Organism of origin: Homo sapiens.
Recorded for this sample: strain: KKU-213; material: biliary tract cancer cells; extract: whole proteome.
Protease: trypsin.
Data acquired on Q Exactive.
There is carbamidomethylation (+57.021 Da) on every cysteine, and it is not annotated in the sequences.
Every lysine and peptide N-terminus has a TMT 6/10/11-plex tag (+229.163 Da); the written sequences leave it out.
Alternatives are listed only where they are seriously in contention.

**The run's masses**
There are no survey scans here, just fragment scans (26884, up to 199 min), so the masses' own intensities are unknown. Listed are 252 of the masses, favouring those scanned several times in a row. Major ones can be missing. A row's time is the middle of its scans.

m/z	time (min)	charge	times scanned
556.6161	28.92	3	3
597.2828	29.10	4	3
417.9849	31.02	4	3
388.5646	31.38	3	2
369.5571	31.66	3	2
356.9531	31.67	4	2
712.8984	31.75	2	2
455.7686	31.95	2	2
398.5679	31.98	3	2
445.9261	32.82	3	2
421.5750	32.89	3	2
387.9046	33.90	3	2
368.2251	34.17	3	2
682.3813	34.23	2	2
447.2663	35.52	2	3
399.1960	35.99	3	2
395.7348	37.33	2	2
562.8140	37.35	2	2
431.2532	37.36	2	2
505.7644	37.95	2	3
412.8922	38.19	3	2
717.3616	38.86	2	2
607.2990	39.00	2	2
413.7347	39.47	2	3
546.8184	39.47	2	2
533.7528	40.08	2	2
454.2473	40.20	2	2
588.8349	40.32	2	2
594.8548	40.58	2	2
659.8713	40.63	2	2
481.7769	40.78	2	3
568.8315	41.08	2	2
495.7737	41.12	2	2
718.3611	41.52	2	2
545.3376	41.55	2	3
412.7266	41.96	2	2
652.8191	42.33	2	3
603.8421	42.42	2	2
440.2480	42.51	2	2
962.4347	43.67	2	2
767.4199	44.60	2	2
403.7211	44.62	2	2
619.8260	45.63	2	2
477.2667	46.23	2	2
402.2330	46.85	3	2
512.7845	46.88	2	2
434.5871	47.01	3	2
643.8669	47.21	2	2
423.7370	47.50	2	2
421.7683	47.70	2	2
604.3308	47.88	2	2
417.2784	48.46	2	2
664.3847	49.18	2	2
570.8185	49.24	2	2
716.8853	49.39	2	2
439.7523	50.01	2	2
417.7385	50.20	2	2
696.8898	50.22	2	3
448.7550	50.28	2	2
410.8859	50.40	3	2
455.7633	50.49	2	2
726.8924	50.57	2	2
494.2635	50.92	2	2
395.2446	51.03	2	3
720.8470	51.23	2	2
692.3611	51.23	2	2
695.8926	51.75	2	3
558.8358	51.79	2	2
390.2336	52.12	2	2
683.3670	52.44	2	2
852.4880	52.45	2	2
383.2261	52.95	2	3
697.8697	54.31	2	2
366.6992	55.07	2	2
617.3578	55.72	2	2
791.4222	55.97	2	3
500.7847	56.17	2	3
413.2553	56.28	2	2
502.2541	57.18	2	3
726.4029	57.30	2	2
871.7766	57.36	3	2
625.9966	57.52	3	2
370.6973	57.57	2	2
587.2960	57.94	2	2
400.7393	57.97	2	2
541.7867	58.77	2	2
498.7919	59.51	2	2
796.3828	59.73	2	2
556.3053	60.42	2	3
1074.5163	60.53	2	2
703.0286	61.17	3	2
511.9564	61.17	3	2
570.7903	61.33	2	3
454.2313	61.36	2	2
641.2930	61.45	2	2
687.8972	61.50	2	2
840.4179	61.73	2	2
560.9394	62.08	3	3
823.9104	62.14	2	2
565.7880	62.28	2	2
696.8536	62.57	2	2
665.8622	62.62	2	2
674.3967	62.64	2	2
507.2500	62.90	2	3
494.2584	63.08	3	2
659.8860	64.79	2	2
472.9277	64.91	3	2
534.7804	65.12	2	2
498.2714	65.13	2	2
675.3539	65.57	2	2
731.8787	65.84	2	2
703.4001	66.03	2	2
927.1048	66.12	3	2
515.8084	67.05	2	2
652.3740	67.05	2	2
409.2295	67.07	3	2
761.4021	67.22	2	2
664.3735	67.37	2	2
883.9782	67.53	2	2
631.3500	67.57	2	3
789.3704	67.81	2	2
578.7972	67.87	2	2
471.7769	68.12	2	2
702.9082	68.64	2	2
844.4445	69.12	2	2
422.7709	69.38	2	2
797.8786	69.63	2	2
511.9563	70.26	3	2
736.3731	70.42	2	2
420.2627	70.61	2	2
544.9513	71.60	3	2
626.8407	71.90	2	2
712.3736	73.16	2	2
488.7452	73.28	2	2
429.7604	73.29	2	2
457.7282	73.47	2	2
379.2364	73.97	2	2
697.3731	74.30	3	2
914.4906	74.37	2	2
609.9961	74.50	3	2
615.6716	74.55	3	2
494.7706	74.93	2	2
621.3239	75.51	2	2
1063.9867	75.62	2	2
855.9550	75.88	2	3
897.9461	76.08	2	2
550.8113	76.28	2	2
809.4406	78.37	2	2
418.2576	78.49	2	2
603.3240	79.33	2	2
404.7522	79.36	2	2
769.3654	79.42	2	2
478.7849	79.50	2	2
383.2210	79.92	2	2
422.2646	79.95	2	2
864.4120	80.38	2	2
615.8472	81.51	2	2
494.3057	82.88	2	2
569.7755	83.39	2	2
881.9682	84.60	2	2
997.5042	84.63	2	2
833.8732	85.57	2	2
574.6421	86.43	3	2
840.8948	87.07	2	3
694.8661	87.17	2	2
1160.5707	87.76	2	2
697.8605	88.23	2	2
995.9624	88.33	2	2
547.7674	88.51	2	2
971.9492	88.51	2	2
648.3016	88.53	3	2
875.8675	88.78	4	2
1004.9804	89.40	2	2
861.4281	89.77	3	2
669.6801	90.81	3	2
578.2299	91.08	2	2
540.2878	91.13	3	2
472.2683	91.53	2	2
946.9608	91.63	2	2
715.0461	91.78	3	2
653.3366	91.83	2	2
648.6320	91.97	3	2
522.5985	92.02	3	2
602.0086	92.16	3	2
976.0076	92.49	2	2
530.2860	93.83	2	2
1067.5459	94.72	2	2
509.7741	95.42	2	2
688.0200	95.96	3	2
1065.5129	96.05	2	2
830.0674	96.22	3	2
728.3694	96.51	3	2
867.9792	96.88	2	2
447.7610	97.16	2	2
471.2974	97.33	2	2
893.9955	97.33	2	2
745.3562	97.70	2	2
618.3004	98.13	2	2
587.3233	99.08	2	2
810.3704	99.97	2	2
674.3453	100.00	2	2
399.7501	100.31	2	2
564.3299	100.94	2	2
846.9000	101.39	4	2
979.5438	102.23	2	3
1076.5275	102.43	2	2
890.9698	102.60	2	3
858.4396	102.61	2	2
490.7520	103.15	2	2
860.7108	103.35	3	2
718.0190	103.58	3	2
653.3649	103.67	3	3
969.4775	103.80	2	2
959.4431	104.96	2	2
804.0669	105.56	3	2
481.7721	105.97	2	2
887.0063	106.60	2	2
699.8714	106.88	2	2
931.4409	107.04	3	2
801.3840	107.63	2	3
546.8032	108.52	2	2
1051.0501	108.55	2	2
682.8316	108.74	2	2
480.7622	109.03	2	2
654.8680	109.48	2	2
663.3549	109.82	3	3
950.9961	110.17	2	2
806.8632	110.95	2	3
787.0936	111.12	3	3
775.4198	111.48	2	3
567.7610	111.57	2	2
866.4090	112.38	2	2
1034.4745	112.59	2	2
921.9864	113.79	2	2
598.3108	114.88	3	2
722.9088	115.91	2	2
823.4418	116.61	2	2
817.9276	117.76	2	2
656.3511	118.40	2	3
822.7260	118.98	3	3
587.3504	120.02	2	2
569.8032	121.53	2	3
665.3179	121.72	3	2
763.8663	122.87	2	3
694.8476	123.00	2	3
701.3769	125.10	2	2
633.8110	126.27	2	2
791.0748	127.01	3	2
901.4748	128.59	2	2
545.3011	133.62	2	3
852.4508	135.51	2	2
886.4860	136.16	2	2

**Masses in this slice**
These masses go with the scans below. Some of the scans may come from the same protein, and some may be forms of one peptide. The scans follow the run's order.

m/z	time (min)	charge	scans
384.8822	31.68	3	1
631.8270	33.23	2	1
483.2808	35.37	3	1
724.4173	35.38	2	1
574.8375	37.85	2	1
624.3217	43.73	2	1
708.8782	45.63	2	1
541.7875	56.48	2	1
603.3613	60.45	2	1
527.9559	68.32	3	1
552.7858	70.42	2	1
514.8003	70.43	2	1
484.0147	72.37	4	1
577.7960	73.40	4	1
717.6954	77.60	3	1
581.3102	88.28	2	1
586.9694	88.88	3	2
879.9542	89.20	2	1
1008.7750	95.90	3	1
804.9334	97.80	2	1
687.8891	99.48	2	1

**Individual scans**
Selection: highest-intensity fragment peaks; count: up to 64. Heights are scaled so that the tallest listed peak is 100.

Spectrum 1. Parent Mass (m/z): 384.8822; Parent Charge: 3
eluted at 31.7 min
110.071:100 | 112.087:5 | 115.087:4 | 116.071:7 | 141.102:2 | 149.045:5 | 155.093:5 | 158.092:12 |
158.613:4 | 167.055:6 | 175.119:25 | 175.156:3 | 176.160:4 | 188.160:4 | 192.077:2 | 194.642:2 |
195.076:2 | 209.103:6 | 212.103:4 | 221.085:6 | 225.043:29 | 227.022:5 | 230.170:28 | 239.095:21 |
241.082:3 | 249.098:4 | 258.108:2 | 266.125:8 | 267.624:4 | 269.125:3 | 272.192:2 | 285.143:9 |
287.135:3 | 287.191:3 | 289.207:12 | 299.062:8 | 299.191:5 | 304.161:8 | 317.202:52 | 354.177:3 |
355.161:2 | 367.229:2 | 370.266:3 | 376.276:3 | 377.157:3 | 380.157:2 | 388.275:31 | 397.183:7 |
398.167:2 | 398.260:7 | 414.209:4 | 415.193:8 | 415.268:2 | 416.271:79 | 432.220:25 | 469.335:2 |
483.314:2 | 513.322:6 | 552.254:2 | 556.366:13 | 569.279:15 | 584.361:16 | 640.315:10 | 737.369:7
Matched peaks:
y1: 175.119
y2: 304.161
y3: 432.220
y4: 569.279
y4^2: 285.143
y5: 640.315
y6: 737.369
b1: 317.202
b2: 416.271
b3: 513.322
b4: 584.361
y1-NH3: 158.092
y2-NH3: 287.135
y3-H2O: 414.209
y3-NH3: 415.193
y4-NH3: 552.254
b2-H2O: 398.260
a1: 289.207
a2: 388.275
a4: 556.366
internal-AH: 209.103
internal-QE: 258.108
internal-HQ: 266.125
imm H: 110.071
imm R-NH3: 112.087
cleaved tag: 230.170
Suggested sequence: SVPAHQER
Match probability: 0.99

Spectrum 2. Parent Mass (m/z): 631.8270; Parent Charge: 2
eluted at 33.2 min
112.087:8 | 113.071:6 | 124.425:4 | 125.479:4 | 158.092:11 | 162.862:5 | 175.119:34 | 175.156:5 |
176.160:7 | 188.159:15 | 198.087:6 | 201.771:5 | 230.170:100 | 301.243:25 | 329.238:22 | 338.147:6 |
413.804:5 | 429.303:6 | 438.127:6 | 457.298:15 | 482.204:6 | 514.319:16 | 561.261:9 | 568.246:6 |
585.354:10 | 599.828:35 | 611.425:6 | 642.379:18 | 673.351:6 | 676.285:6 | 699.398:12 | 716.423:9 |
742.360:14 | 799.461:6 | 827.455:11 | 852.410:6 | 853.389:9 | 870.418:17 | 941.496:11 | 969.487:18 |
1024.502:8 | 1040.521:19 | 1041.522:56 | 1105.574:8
Matched peaks:
y1: 175.119
b1: 329.238
b2: 457.298
b3: 514.319
b4: 585.354
b5: 642.379
b6: 699.398
b7: 827.455
b8: 941.496
y1-NH3: 158.092
y8-CH4SO: 742.360
y9-CH4SO: 870.418
a1: 301.243
a2: 429.303
a7: 799.461
prec-CH4SO^2: 599.828
imm R-NH3: 112.087
cleaved tag: 230.170
Suggested sequence: VQGAGGQNM(ox)R
Match probability: 0.99

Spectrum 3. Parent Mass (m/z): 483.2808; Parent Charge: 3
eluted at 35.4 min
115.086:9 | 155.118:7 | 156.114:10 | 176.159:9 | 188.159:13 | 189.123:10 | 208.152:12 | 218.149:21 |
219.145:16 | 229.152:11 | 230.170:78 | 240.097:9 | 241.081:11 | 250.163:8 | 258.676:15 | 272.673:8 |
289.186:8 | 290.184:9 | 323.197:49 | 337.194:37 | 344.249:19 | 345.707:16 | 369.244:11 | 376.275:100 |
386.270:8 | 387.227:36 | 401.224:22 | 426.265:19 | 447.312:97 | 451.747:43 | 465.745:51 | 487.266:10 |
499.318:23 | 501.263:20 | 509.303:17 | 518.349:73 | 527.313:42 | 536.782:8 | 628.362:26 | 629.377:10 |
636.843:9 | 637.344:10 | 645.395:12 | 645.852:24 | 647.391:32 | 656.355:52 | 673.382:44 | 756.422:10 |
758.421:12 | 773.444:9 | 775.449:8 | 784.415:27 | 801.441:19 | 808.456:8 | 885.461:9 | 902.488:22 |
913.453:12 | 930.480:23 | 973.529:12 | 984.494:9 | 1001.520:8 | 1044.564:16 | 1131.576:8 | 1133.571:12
Matched peaks:
y1: 376.275
y2: 447.312
y3: 518.349
y4: 647.391
y5: 775.449
b1: 386.270
b3^2: 272.673
b4: 673.382
b4^2: 337.194
b5: 801.441
b5^2: 401.224
b6: 930.480
b6^2: 465.745
b7: 1001.520
b7^2: 501.263
b8^2: 536.782
y4-H2O: 629.377
y5-NH3: 758.421
b2-NH3: 426.265
b3-NH3: 527.313
b4-NH3: 656.355
b5-NH3: 784.415
b6-NH3: 913.453
b7-NH3: 984.494
a5: 773.444
a6: 902.488
a7: 973.529
cleaved tag: 230.170
Suggested sequence: RGTEQEAAK
Match probability: 0.99

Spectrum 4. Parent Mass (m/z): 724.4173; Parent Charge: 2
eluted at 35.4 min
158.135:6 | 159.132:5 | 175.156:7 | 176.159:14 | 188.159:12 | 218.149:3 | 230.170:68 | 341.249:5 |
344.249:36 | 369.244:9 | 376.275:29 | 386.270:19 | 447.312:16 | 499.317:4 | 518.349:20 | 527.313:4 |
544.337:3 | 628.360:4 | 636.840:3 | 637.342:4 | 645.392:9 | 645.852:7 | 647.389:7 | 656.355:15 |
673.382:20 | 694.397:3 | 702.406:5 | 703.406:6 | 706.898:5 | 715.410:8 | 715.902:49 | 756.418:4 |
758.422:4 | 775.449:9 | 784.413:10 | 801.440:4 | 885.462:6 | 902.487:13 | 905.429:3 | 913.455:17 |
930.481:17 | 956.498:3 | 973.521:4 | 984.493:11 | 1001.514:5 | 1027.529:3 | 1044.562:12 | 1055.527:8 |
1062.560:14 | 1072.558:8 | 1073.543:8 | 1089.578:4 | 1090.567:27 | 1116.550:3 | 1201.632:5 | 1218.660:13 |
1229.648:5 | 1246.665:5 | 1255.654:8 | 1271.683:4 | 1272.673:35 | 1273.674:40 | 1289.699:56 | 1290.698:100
The same neutral mass as scan 3, at another charge and at about the same time. Recurring here: scan 3's b5, b6, b7, y1, y2, y3, y4 and y5.
Matched peaks:
y1: 376.275
y2: 447.312
y3: 518.349
y4: 647.389
y5: 775.449
y8: 1062.560
b1: 386.270
b3: 544.337
b4: 673.382
b5: 801.440
b6: 930.481
b7: 1001.514
b8: 1072.558
y5-NH3: 758.422
b3-NH3: 527.313
b4-NH3: 656.355
b5-NH3: 784.413
b6-NH3: 913.455
b7-NH3: 984.493
b8-NH3: 1055.527
a6: 902.487
a7: 973.521
a8: 1044.562
prec-H2O^2: 715.410
prec-NH3^2: 715.902
cleaved tag: 230.170
Suggested sequence: RGTEQEAAK
Match probability: 0.99

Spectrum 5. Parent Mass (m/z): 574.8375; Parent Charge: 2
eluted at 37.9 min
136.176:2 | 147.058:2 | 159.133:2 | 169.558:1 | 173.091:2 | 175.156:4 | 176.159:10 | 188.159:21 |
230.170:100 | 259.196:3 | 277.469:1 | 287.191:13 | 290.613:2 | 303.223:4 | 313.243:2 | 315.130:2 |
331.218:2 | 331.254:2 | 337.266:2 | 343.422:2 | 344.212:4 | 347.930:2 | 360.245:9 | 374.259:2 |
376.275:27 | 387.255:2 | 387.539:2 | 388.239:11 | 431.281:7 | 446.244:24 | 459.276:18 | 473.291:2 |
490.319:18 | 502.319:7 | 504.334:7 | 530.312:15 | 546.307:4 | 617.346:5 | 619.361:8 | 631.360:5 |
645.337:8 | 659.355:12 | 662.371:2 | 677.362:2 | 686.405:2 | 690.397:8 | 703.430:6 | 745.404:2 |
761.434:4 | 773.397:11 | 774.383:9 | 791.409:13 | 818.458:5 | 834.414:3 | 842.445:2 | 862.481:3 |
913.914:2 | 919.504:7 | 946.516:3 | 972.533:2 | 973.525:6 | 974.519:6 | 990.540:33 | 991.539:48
Matched peaks:
y1: 376.275
y2: 490.319
y3: 619.361
y4: 690.397
y5: 761.434
y6: 862.481
b1: 287.191
b2: 388.239
b3: 459.276
b4: 530.312
b5: 659.355
b6: 773.397
y2-NH3: 473.291
a1: 259.196
a2: 360.245
a3: 431.281
a4: 502.319
a5: 631.360
a6: 745.404
internal-AEN: 315.130
cleaved tag: 230.170
Suggested sequence: GTAAENK
Match probability: 0.99

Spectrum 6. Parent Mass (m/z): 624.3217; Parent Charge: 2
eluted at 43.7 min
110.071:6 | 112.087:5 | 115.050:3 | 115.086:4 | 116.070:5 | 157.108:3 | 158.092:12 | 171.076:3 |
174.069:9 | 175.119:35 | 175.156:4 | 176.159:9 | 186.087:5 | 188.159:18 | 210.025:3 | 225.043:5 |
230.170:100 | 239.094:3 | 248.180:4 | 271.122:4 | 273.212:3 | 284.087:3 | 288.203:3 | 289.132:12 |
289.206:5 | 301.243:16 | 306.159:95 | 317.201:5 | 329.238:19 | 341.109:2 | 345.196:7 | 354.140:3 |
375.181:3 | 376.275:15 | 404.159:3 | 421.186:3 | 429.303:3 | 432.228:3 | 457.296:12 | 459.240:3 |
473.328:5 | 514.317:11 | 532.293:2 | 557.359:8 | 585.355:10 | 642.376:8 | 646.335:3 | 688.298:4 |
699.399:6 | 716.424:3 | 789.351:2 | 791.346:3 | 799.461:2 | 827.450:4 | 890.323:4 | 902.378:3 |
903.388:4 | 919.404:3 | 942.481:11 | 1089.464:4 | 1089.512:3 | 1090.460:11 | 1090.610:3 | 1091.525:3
Compared with scan 2, the neutral mass is about 15.01 Da lighter. The peaks in common include scan 2's b1, b2, b3, b4, b5, b6, b7 and y1.
Matched peaks:
y1: 175.119
y2: 306.159
y3: 421.186
y8: 791.346
y9: 919.404
b1: 329.238
b2: 457.296
b3: 514.317
b4: 585.355
b5: 642.376
b6: 699.399
b7: 827.450
b8: 942.481
y1-H2O: 157.108
y1-NH3: 158.092
y2-NH3: 289.132
y3-NH3: 404.159
y9-NH3: 902.378
a1: 301.243
a2: 429.303
a4: 557.359
a7: 799.461
internal-GG: 115.050
internal-QG: 186.087
imm R-NH3: 112.087
cleaved tag: 230.170
Suggested sequence: VQGAGGQN(deam)MR
Match probability: 0.99

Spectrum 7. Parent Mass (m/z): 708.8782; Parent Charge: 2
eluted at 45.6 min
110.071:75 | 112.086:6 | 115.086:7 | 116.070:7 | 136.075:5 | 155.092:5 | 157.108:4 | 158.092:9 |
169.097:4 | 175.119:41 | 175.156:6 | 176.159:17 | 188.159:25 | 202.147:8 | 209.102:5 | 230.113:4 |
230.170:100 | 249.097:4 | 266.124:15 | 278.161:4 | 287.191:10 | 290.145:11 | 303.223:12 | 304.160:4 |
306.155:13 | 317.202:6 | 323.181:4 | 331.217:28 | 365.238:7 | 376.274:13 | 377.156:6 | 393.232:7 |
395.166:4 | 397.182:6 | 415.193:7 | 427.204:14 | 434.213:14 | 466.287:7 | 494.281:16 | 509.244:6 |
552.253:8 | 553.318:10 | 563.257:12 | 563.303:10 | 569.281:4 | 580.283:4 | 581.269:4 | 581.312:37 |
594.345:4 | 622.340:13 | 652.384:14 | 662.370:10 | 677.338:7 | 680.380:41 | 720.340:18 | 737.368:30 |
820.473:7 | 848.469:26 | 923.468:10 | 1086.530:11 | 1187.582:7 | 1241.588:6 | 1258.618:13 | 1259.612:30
Relative to scan 1, the neutral mass is about 264.12 Da heavier. The peaks in common include scan 1's y1, y2, y4 and y6. Shifted by that mass: scan 1's b1 to 581.312 (b3 here), b2 to 680.380 (b4 here), b4 to 848.469 (b6 here).
Matched peaks:
y1: 175.119
y2: 304.160
y4: 569.281
y6: 737.368
y8: 923.468
y9: 1086.530
b1: 331.217
b2: 494.281
b3: 581.312
b4: 680.380
b6: 848.469
y1-H2O: 157.108
y1-NH3: 158.092
y3-NH3: 415.193
y4-NH3: 552.253
y6-NH3: 720.340
b3-H2O: 563.303
b4-H2O: 662.370
a1: 303.223
a2: 466.287
a3: 553.318
a4: 652.384
a6: 820.473
internal-PA: 169.097
internal-AH: 209.102
internal-HQ: 266.124
internal-PAH: 306.155
internal-HQE-H2O: 377.156
internal-HQE: 395.166
internal-PAHQ: 434.213
internal-PAHQE: 563.257
imm H: 110.071
imm R-NH3: 112.086
imm Y: 136.075
cleaved tag: 230.170
Suggested sequence: TYSVPAHQER
Match probability: 0.99

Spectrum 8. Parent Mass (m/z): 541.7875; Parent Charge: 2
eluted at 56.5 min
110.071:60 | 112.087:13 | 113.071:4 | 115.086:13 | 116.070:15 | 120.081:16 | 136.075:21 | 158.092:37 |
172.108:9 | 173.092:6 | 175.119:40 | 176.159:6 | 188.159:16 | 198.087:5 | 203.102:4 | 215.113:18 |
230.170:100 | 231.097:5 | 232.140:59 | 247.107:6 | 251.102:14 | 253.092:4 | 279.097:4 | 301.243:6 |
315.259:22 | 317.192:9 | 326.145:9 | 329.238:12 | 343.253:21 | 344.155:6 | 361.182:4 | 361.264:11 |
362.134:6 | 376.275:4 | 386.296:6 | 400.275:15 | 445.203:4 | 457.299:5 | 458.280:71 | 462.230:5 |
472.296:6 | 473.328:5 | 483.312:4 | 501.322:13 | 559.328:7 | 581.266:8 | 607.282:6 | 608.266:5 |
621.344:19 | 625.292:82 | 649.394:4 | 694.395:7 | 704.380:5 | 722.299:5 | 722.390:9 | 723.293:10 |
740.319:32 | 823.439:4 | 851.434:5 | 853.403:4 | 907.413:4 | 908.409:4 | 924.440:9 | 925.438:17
Matched peaks:
y1: 175.119
y2: 232.140
y3: 361.182
y6: 740.319
b1: 343.253
b2: 472.296
b3: 559.328
b4: 722.390
b5: 851.434
y1-NH3: 158.092
y2-NH3: 215.113
y3-NH3: 344.155
y6-NH3: 723.293
b4-H2O: 704.380
a1: 315.259
a4: 694.395
a5: 823.439
imm R-NH3: 112.087
imm Y: 136.075
cleaved tag: 230.170
Suggested sequence: IESYEGR
Match probability: 0.99

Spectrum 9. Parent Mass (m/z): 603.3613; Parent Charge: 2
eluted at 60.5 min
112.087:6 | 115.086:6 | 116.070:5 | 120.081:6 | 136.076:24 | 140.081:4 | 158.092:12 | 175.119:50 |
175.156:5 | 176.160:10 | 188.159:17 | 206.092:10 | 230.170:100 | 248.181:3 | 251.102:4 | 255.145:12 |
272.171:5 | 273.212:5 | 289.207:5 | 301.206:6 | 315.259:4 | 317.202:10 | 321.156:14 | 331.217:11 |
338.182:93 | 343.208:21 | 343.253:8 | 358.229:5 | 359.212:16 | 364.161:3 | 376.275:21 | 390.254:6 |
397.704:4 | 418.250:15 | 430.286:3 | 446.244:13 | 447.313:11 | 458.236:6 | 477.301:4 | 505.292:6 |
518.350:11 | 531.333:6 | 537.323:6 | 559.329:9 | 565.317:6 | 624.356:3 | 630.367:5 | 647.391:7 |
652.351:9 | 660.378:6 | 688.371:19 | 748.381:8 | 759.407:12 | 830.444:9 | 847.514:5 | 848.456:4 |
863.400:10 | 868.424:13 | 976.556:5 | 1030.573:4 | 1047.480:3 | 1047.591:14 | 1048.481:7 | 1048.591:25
Matched peaks:
y1: 376.275
y2: 447.313
y3: 518.350
y4: 647.391
y6: 847.514
b1: 359.212
b2: 446.244
b3: 559.329
b4: 688.371
b5: 759.407
b6: 830.444
y2-NH3: 430.286
y4-NH3: 630.367
a1: 331.217
a2: 418.250
a3: 531.333
a4: 660.378
cleaved tag: 230.170
Suggested sequence: ESLEAAK
Match probability: 0.98

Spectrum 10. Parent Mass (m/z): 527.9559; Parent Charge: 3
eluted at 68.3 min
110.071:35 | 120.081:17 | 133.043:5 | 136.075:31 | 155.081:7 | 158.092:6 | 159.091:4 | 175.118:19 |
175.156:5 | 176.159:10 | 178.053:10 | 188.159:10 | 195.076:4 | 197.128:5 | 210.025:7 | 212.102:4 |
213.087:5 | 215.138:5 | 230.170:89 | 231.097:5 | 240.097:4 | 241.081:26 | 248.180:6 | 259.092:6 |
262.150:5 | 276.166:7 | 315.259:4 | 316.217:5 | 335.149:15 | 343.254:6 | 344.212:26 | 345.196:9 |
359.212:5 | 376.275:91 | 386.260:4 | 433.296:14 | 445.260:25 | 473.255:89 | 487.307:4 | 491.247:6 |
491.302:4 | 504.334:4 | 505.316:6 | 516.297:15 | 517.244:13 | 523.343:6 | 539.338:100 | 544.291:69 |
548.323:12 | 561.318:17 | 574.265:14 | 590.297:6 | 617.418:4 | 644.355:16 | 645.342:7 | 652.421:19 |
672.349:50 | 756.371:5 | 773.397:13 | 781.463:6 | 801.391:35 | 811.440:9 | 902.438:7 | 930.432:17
Matched peaks:
y1: 376.275
y2: 539.338
y3: 652.421
y4: 781.463
b1: 344.212
b2: 473.255
b3: 544.291
b4: 672.349
b5: 801.391
b6: 930.432
a1: 316.217
a2: 445.260
a3: 516.297
a4: 644.355
a5: 773.397
a6: 902.438
internal-EE-CO: 231.097
internal-EE-H2O: 241.081
internal-EE: 259.092
imm Y: 136.075
cleaved tag: 230.170
Suggested sequence: NEAQEEIYK
Match probability: 0.99

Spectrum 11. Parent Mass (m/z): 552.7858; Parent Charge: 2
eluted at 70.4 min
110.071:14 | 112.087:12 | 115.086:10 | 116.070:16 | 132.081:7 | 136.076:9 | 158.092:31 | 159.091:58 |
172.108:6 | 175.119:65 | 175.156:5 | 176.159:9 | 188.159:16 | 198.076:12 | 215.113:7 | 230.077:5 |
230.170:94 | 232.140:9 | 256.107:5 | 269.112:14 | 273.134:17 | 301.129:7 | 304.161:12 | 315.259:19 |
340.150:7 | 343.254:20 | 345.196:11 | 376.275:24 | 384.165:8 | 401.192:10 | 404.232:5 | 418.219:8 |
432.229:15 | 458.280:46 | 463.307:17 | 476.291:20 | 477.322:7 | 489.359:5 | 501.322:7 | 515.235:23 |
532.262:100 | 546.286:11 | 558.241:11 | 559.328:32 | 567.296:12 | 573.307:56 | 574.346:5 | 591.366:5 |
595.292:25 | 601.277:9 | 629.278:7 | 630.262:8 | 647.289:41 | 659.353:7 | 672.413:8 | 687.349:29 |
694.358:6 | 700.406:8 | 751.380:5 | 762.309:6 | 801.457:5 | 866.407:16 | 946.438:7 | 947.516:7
Matched peaks:
y1: 175.119
y2: 232.140
y3: 418.219
y4: 532.262
y5: 647.289
y6: 762.309
b1: 343.254
b2: 458.280
b3: 573.307
b4: 687.349
y1-NH3: 158.092
y2-NH3: 215.113
y3-NH3: 401.192
y4-NH3: 515.235
y5-NH3: 630.262
a1: 315.259
a4: 659.353
internal-N(deam)N: 230.077
internal-NW-CO: 273.134
internal-NW: 301.129
imm R-NH3: 112.087
imm W: 159.091
cleaved tag: 230.170
Suggested sequence: LDN(deam)NWGR
Match probability: 0.99

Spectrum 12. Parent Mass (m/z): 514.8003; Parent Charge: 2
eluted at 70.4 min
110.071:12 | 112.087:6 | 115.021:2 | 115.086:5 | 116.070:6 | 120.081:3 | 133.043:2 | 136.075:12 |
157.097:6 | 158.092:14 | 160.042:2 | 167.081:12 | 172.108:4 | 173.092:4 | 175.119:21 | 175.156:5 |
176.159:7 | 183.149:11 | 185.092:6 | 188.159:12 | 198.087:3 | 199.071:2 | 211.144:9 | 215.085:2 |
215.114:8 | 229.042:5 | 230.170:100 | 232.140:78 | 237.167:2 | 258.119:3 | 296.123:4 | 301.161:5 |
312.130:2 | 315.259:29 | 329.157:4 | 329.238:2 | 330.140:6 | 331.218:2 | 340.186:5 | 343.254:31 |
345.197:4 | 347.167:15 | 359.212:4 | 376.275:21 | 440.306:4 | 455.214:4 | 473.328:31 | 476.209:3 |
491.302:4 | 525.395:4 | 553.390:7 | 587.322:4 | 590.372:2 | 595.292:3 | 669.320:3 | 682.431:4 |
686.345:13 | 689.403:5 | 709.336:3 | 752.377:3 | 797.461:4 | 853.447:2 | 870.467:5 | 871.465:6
Matched peaks:
y1: 175.119
y2: 232.140
y3: 347.167
y4: 476.209
y6: 686.345
b1: 343.254
b2: 440.306
b3: 553.390
b4: 682.431
b5: 797.461
y1-NH3: 158.092
y2-NH3: 215.114
y3-H2O: 329.157
y3-NH3: 330.140
y6-NH3: 669.320
a1: 315.259
a3: 525.395
internal-PLQ(deam): 340.186
internal-PLQ(deam)N(deam): 455.214
imm R-NH3: 112.087
cleaved tag: 230.170
Suggested sequence: IPLQ(deam)N(deam)GR
Match probability: 0.99

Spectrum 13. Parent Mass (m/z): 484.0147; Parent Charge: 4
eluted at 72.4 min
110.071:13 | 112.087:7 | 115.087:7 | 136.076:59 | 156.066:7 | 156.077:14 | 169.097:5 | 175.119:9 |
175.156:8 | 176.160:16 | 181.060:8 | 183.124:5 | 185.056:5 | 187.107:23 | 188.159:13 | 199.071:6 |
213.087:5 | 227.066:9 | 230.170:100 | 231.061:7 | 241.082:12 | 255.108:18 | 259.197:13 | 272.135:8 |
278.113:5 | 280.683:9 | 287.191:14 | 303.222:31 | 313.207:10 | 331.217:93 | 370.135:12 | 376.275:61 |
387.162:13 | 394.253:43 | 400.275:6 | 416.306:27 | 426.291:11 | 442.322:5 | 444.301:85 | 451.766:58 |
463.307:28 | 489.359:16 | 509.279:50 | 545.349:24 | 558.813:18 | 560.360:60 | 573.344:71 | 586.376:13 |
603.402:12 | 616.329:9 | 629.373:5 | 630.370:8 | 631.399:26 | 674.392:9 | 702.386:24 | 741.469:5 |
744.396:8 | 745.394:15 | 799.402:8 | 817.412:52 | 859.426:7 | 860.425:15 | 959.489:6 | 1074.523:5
Matched peaks:
y1: 376.275
y2: 463.307
y3: 560.360
y3^2: 280.683
y4: 631.399
y5^2: 394.253
y6^2: 451.766
y7^2: 509.279
y8^2: 558.813
y9^2: 616.329
b1: 331.217
b2: 444.301
b3: 573.344
b4: 702.386
b5: 817.412
b2-H2O: 426.291
b5-H2O: 799.402
a1: 303.222
a2: 416.306
a3: 545.349
a4: 674.392
internal-AP: 169.097
internal-DD: 231.061
internal-DR: 272.135
internal-DDR: 387.162
imm R-NH3: 112.087
cleaved tag: 230.170
Suggested sequence: TLEEDVDDRAPSK
Match probability: 0.99

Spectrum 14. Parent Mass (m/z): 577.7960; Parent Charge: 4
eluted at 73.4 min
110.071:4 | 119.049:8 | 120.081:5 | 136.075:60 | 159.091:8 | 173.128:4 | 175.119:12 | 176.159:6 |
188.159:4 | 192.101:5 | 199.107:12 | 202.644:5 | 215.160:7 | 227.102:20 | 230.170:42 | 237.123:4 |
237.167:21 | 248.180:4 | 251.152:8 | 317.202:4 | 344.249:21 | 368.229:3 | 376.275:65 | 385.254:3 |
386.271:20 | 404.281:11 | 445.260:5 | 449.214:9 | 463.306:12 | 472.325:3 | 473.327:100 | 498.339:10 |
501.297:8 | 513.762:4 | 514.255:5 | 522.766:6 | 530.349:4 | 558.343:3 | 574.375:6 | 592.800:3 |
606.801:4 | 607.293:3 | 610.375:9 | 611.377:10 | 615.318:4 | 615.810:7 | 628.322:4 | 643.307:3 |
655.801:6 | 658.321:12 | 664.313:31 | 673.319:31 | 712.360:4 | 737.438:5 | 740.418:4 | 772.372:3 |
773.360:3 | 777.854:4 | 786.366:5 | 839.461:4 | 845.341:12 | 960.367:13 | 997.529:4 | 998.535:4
Matched peaks:
y1: 376.275
y2: 473.327
y2^2: 237.167
y3: 574.375
y4: 737.438
b1: 386.271
b2: 501.297
b2^2: 251.152
b6^2: 522.766
b7^2: 615.810
b8^2: 673.319
b8^3: 449.214
b10^2: 786.366
b6-H2O^2: 513.762
b6-NH3^2: 514.255
b7-H2O^2: 606.801
b7-NH3^2: 607.293
b8-H2O^2: 664.313
b10-NH3^2: 777.854
internal-TP: 199.107
internal-PE: 227.102
imm Y: 136.075
imm W: 159.091
cleaved tag: 230.170
Suggested sequence: RN(deam)REEEWDPEYTPK
Match probability: 0.99

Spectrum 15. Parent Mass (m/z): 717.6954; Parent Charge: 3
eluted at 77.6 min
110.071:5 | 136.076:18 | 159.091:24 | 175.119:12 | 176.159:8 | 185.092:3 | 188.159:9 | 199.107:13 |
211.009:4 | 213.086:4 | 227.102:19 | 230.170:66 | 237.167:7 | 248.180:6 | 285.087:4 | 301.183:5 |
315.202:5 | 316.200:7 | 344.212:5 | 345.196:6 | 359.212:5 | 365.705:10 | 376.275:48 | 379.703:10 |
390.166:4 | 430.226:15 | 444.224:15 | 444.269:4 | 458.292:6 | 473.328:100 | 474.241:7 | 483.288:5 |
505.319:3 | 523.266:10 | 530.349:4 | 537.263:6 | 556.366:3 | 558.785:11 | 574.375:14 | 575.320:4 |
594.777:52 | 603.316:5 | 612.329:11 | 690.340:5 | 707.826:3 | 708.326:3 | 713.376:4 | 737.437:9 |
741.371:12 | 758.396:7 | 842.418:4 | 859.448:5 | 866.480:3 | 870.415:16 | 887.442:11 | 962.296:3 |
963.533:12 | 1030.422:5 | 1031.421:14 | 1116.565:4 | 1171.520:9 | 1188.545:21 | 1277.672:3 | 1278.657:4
Relative to scan 14, the neutral mass is about 157.09 Da lighter. Shared peaks include that scan's y1, y2, y2^2, y3 and y4. Shifted by that mass, divided by the ion's charge: that scan's b2 to 344.212 (b1 here), b6^2 to 444.224 (b5^2 here), b7^2 to 537.263 (b6^2 here), b8^2 to 594.777 (b7^2 here), b10^2 to 707.826 (b9^2 here).
Matched peaks:
y1: 376.275
y2: 473.328
y2^2: 237.167
y3: 574.375
y4: 737.437
y5: 866.480
y6: 963.533
b1: 344.212
b4: 758.396
b4^2: 379.703
b5: 887.442
b5^2: 444.224
b6^2: 537.263
b7: 1188.545
b7^2: 594.777
b9^2: 707.826
y3-H2O: 556.366
b2-NH3: 483.288
b3-NH3: 612.329
b4-NH3: 741.371
b5-NH3: 870.415
b7-NH3: 1171.520
a5: 859.448
internal-DP-CO: 185.092
internal-TP: 199.107
internal-DP: 213.086
internal-PE: 227.102
internal-PEY: 390.166
imm Y: 136.076
imm W: 159.091
cleaved tag: 230.170
b9^2 13C: 708.326
Suggested sequence: NREEEWDPEYTPK
Match probability: 0.99

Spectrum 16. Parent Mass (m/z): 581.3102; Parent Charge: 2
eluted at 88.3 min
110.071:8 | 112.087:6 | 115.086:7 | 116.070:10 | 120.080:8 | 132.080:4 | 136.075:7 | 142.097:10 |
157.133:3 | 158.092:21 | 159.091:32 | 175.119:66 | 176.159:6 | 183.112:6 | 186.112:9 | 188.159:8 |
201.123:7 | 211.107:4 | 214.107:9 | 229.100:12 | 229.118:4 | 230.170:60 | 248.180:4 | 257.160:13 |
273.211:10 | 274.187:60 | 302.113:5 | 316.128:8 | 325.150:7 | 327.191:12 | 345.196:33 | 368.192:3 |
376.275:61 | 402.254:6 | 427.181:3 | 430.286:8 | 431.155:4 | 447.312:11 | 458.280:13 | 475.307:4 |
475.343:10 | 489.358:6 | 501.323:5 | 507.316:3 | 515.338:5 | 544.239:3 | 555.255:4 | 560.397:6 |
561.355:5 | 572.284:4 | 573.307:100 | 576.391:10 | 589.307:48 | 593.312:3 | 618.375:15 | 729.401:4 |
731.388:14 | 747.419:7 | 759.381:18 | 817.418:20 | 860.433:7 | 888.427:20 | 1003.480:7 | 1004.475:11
Matched peaks:
y1: 175.119
y2: 274.187
y4: 589.307
y6: 817.418
b1: 345.196
b2: 458.280
b3: 573.307
b4: 759.381
b5: 888.427
y1-NH3: 158.092
y2-NH3: 257.160
y4-NH3: 572.284
a2: 430.286
a4: 731.388
a5: 860.433
internal-LD-CO: 201.123
internal-LD: 229.118
internal-DW: 302.113
internal-WE: 316.128
internal-DWE: 431.155
internal-LDWE: 544.239
imm R-NH3: 112.087
imm W: 159.091
cleaved tag: 230.170
Suggested sequence: DLDWEVR
Match probability: 0.99

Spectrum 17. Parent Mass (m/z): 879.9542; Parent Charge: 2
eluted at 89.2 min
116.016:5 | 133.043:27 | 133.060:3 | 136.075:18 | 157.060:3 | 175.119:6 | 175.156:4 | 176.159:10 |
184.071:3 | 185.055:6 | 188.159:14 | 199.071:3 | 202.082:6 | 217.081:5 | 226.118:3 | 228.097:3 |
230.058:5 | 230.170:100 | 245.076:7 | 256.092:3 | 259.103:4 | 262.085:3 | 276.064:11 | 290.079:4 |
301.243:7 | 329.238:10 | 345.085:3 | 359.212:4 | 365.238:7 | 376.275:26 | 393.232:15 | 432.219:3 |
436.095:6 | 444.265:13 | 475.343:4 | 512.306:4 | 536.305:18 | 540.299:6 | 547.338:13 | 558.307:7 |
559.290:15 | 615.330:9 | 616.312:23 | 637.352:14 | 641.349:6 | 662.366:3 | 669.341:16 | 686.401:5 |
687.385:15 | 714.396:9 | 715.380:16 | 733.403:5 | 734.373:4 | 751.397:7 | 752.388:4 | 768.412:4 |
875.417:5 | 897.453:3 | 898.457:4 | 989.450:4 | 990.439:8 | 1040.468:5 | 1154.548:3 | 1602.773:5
Matched peaks:
y1: 376.275
y3: 547.338
y4: 662.366
y5: 733.403
b1: 393.232
b2: 540.299
b3: 669.341
b4: 768.412
b5: 897.453
a1: 365.238
a2: 512.306
a3: 641.349
imm Y: 136.075
cleaved tag: 230.170
Suggested sequence: YFEVEEADGNK
Match probability: 0.99

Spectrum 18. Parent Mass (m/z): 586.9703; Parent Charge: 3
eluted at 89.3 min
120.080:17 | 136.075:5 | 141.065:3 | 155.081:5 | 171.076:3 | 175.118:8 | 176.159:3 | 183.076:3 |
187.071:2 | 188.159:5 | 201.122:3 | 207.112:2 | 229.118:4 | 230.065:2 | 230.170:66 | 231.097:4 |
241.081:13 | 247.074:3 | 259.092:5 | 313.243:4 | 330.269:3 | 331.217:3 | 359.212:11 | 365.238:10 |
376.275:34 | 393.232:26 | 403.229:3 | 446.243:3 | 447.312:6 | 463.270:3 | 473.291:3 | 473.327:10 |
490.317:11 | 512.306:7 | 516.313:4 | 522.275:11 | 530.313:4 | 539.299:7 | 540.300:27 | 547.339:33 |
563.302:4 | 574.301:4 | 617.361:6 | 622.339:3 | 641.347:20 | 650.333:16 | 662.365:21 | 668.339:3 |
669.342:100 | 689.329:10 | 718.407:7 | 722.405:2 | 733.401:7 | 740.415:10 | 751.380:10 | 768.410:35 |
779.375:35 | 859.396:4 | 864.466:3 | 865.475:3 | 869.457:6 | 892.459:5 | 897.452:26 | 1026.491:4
Same neutral mass as scan 17, at another charge and at about the same time. Recurring here: that scan's b2, b3, b4, b5, y1, y3, y4 and y5.
Matched peaks:
y1: 376.275
y2: 490.317
y3: 547.339
y4: 662.365
y5: 733.401
b1: 393.232
b2: 540.300
b3: 669.342
b4: 768.410
b5: 897.452
b6: 1026.491
y2-NH3: 473.291
y3-NH3: 530.313
a1: 365.238
a2: 512.306
a3: 641.347
a4: 740.415
a5: 869.457
internal-AD: 187.071
internal-EV-CO: 201.122
internal-EV: 229.118
internal-EE-CO: 231.097
internal-EE-H2O: 241.081
internal-EE: 259.092
imm F: 120.080
imm Y: 136.075
cleaved tag: 230.170
Suggested sequence: YFEVEEADGNK
Match probability: 0.99

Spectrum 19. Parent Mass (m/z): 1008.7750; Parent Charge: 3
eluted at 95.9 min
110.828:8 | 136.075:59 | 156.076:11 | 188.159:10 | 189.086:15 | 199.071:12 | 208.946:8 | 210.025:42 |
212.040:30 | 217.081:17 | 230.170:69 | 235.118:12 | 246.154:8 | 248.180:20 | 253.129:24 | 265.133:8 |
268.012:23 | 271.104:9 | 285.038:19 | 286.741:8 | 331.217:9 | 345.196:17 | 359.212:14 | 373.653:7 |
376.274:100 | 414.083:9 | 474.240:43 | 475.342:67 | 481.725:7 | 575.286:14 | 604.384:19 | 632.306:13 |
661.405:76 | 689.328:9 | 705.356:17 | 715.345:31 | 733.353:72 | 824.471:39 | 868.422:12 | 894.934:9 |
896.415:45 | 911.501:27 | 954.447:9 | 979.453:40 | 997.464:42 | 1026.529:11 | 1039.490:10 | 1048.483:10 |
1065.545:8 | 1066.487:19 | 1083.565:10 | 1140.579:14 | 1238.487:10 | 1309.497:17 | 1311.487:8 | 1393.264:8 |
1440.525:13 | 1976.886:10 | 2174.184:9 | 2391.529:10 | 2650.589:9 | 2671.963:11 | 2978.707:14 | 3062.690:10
Matched peaks:
y1: 376.274
y2: 475.342
y3: 604.384
y4: 661.405
y10^2: 689.328
y14^2: 896.415
b1: 359.212
b2: 474.240
a1: 331.217
cleaved tag: 230.170
Suggested sequence: EDDDGEIDDGEIDDDDLEEGEVK
Match probability: 0.80

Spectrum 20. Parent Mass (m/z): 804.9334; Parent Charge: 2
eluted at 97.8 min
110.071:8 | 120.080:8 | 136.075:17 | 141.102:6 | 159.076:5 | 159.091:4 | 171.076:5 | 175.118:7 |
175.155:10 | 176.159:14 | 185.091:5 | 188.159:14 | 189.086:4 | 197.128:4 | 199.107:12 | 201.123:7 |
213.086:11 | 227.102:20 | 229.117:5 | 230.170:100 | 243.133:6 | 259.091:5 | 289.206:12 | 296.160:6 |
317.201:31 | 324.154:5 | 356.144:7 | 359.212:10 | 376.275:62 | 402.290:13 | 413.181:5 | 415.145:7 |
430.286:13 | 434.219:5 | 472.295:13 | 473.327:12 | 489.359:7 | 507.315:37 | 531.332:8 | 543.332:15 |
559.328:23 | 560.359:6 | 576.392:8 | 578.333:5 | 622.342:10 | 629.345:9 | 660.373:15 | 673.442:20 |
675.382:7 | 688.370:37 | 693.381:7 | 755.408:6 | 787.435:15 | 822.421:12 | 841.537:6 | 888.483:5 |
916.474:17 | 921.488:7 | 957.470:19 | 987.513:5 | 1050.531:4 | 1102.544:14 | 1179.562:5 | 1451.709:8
Matched peaks:
y1: 376.275
y2: 507.315
y3: 622.342
y4: 693.381
y5: 822.421
y6: 921.488
y7: 1050.531
b1: 317.201
b2: 430.286
b3: 559.328
b4: 688.370
b5: 787.435
b6: 916.474
b7: 987.513
b8: 1102.544
a1: 289.206
a2: 402.290
a3: 531.332
a4: 660.373
a6: 888.483
internal-EV-CO: 201.123
internal-EV: 229.117
internal-IE: 243.133
internal-EE: 259.091
cleaved tag: 230.170
Suggested sequence: SIEEVEADMK
Match probability: 0.99

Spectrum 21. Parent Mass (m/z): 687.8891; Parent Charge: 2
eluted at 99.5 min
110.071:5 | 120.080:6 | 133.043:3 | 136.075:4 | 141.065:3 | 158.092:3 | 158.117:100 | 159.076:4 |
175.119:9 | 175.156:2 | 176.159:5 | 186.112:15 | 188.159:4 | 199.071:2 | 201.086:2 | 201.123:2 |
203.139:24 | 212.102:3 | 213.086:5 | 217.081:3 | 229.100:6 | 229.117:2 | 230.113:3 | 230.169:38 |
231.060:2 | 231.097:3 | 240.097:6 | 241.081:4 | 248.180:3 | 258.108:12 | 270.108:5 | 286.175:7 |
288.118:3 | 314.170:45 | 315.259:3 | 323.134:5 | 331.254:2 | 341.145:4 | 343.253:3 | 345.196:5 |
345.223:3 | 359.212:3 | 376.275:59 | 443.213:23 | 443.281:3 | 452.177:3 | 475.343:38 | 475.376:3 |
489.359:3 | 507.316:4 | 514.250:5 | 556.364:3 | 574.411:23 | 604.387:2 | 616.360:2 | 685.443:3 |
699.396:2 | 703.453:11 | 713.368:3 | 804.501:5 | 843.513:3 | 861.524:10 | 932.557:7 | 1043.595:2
Matched peaks: no ion series assigned
Suggested sequence: no reliable match

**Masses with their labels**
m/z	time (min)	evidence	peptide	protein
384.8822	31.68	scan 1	SVPAHQER	HCCS
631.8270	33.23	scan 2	VQGAGGQNM(ox)R	GNL2
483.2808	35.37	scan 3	RGTEQEAAK	THRAP3
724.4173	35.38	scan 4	RGTEQEAAK	THRAP3
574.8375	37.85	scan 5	GTAAENK	HCCS
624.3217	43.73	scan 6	VQGAGGQN(deam)MR	GNL2
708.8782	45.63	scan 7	TYSVPAHQER	HCCS
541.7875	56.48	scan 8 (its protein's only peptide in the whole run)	IESYEGR	STARD3NL (rests on one peptide)
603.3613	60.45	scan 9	ESLEAAK	ZC3H18
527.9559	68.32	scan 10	NEAQEEIYK	GNL2
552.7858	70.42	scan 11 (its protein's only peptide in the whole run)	LDN(deam)NWGR	LGALS3 (rests on one peptide)
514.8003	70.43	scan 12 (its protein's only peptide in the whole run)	IPLQ(deam)N(deam)GR	HECW1 (rests on one peptide)
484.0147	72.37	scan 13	TLEEDVDDRAPSK	GNL2
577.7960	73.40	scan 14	RN(deam)REEEWDPEYTPK	THRAP3
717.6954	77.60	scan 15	NREEEWDPEYTPK	THRAP3
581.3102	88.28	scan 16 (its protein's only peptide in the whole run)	DLDWEVR	BRAT1 (rests on one peptide)
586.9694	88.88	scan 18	YFEVEEADGNK	CPOX
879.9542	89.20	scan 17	YFEVEEADGNK	CPOX
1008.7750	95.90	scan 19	EDDDGEIDDGEIDDDDLEEGEVK (uncertain)	ZC3H18, if the peptide is right
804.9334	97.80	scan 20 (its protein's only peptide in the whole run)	SIEEVEADMK	CCDC22 (rests on one peptide)
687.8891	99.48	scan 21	unassigned	-

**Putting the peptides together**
- Scans 1, 5 and 7: 3 peptides of Holocytochrome c-type synthase (HCCS, P53701). These scans cover residues 50-59 and 70-76 of its 268 residues.
- Scans 2, 6, 10 and 13: 3 peptides of Nucleolar GTP-binding protein 2 (GNL2, Q13823). These scans cover residues 24-33, 191-199 and 642-654 of its 731 residues.
- Scans 3, 4, 14 and 15: 3 peptides of Thyroid hormone receptor-associated protein 3 (THRAP3, Q9Y2W1). These scans cover residues 660-668 and 863-876 of its 955 residues.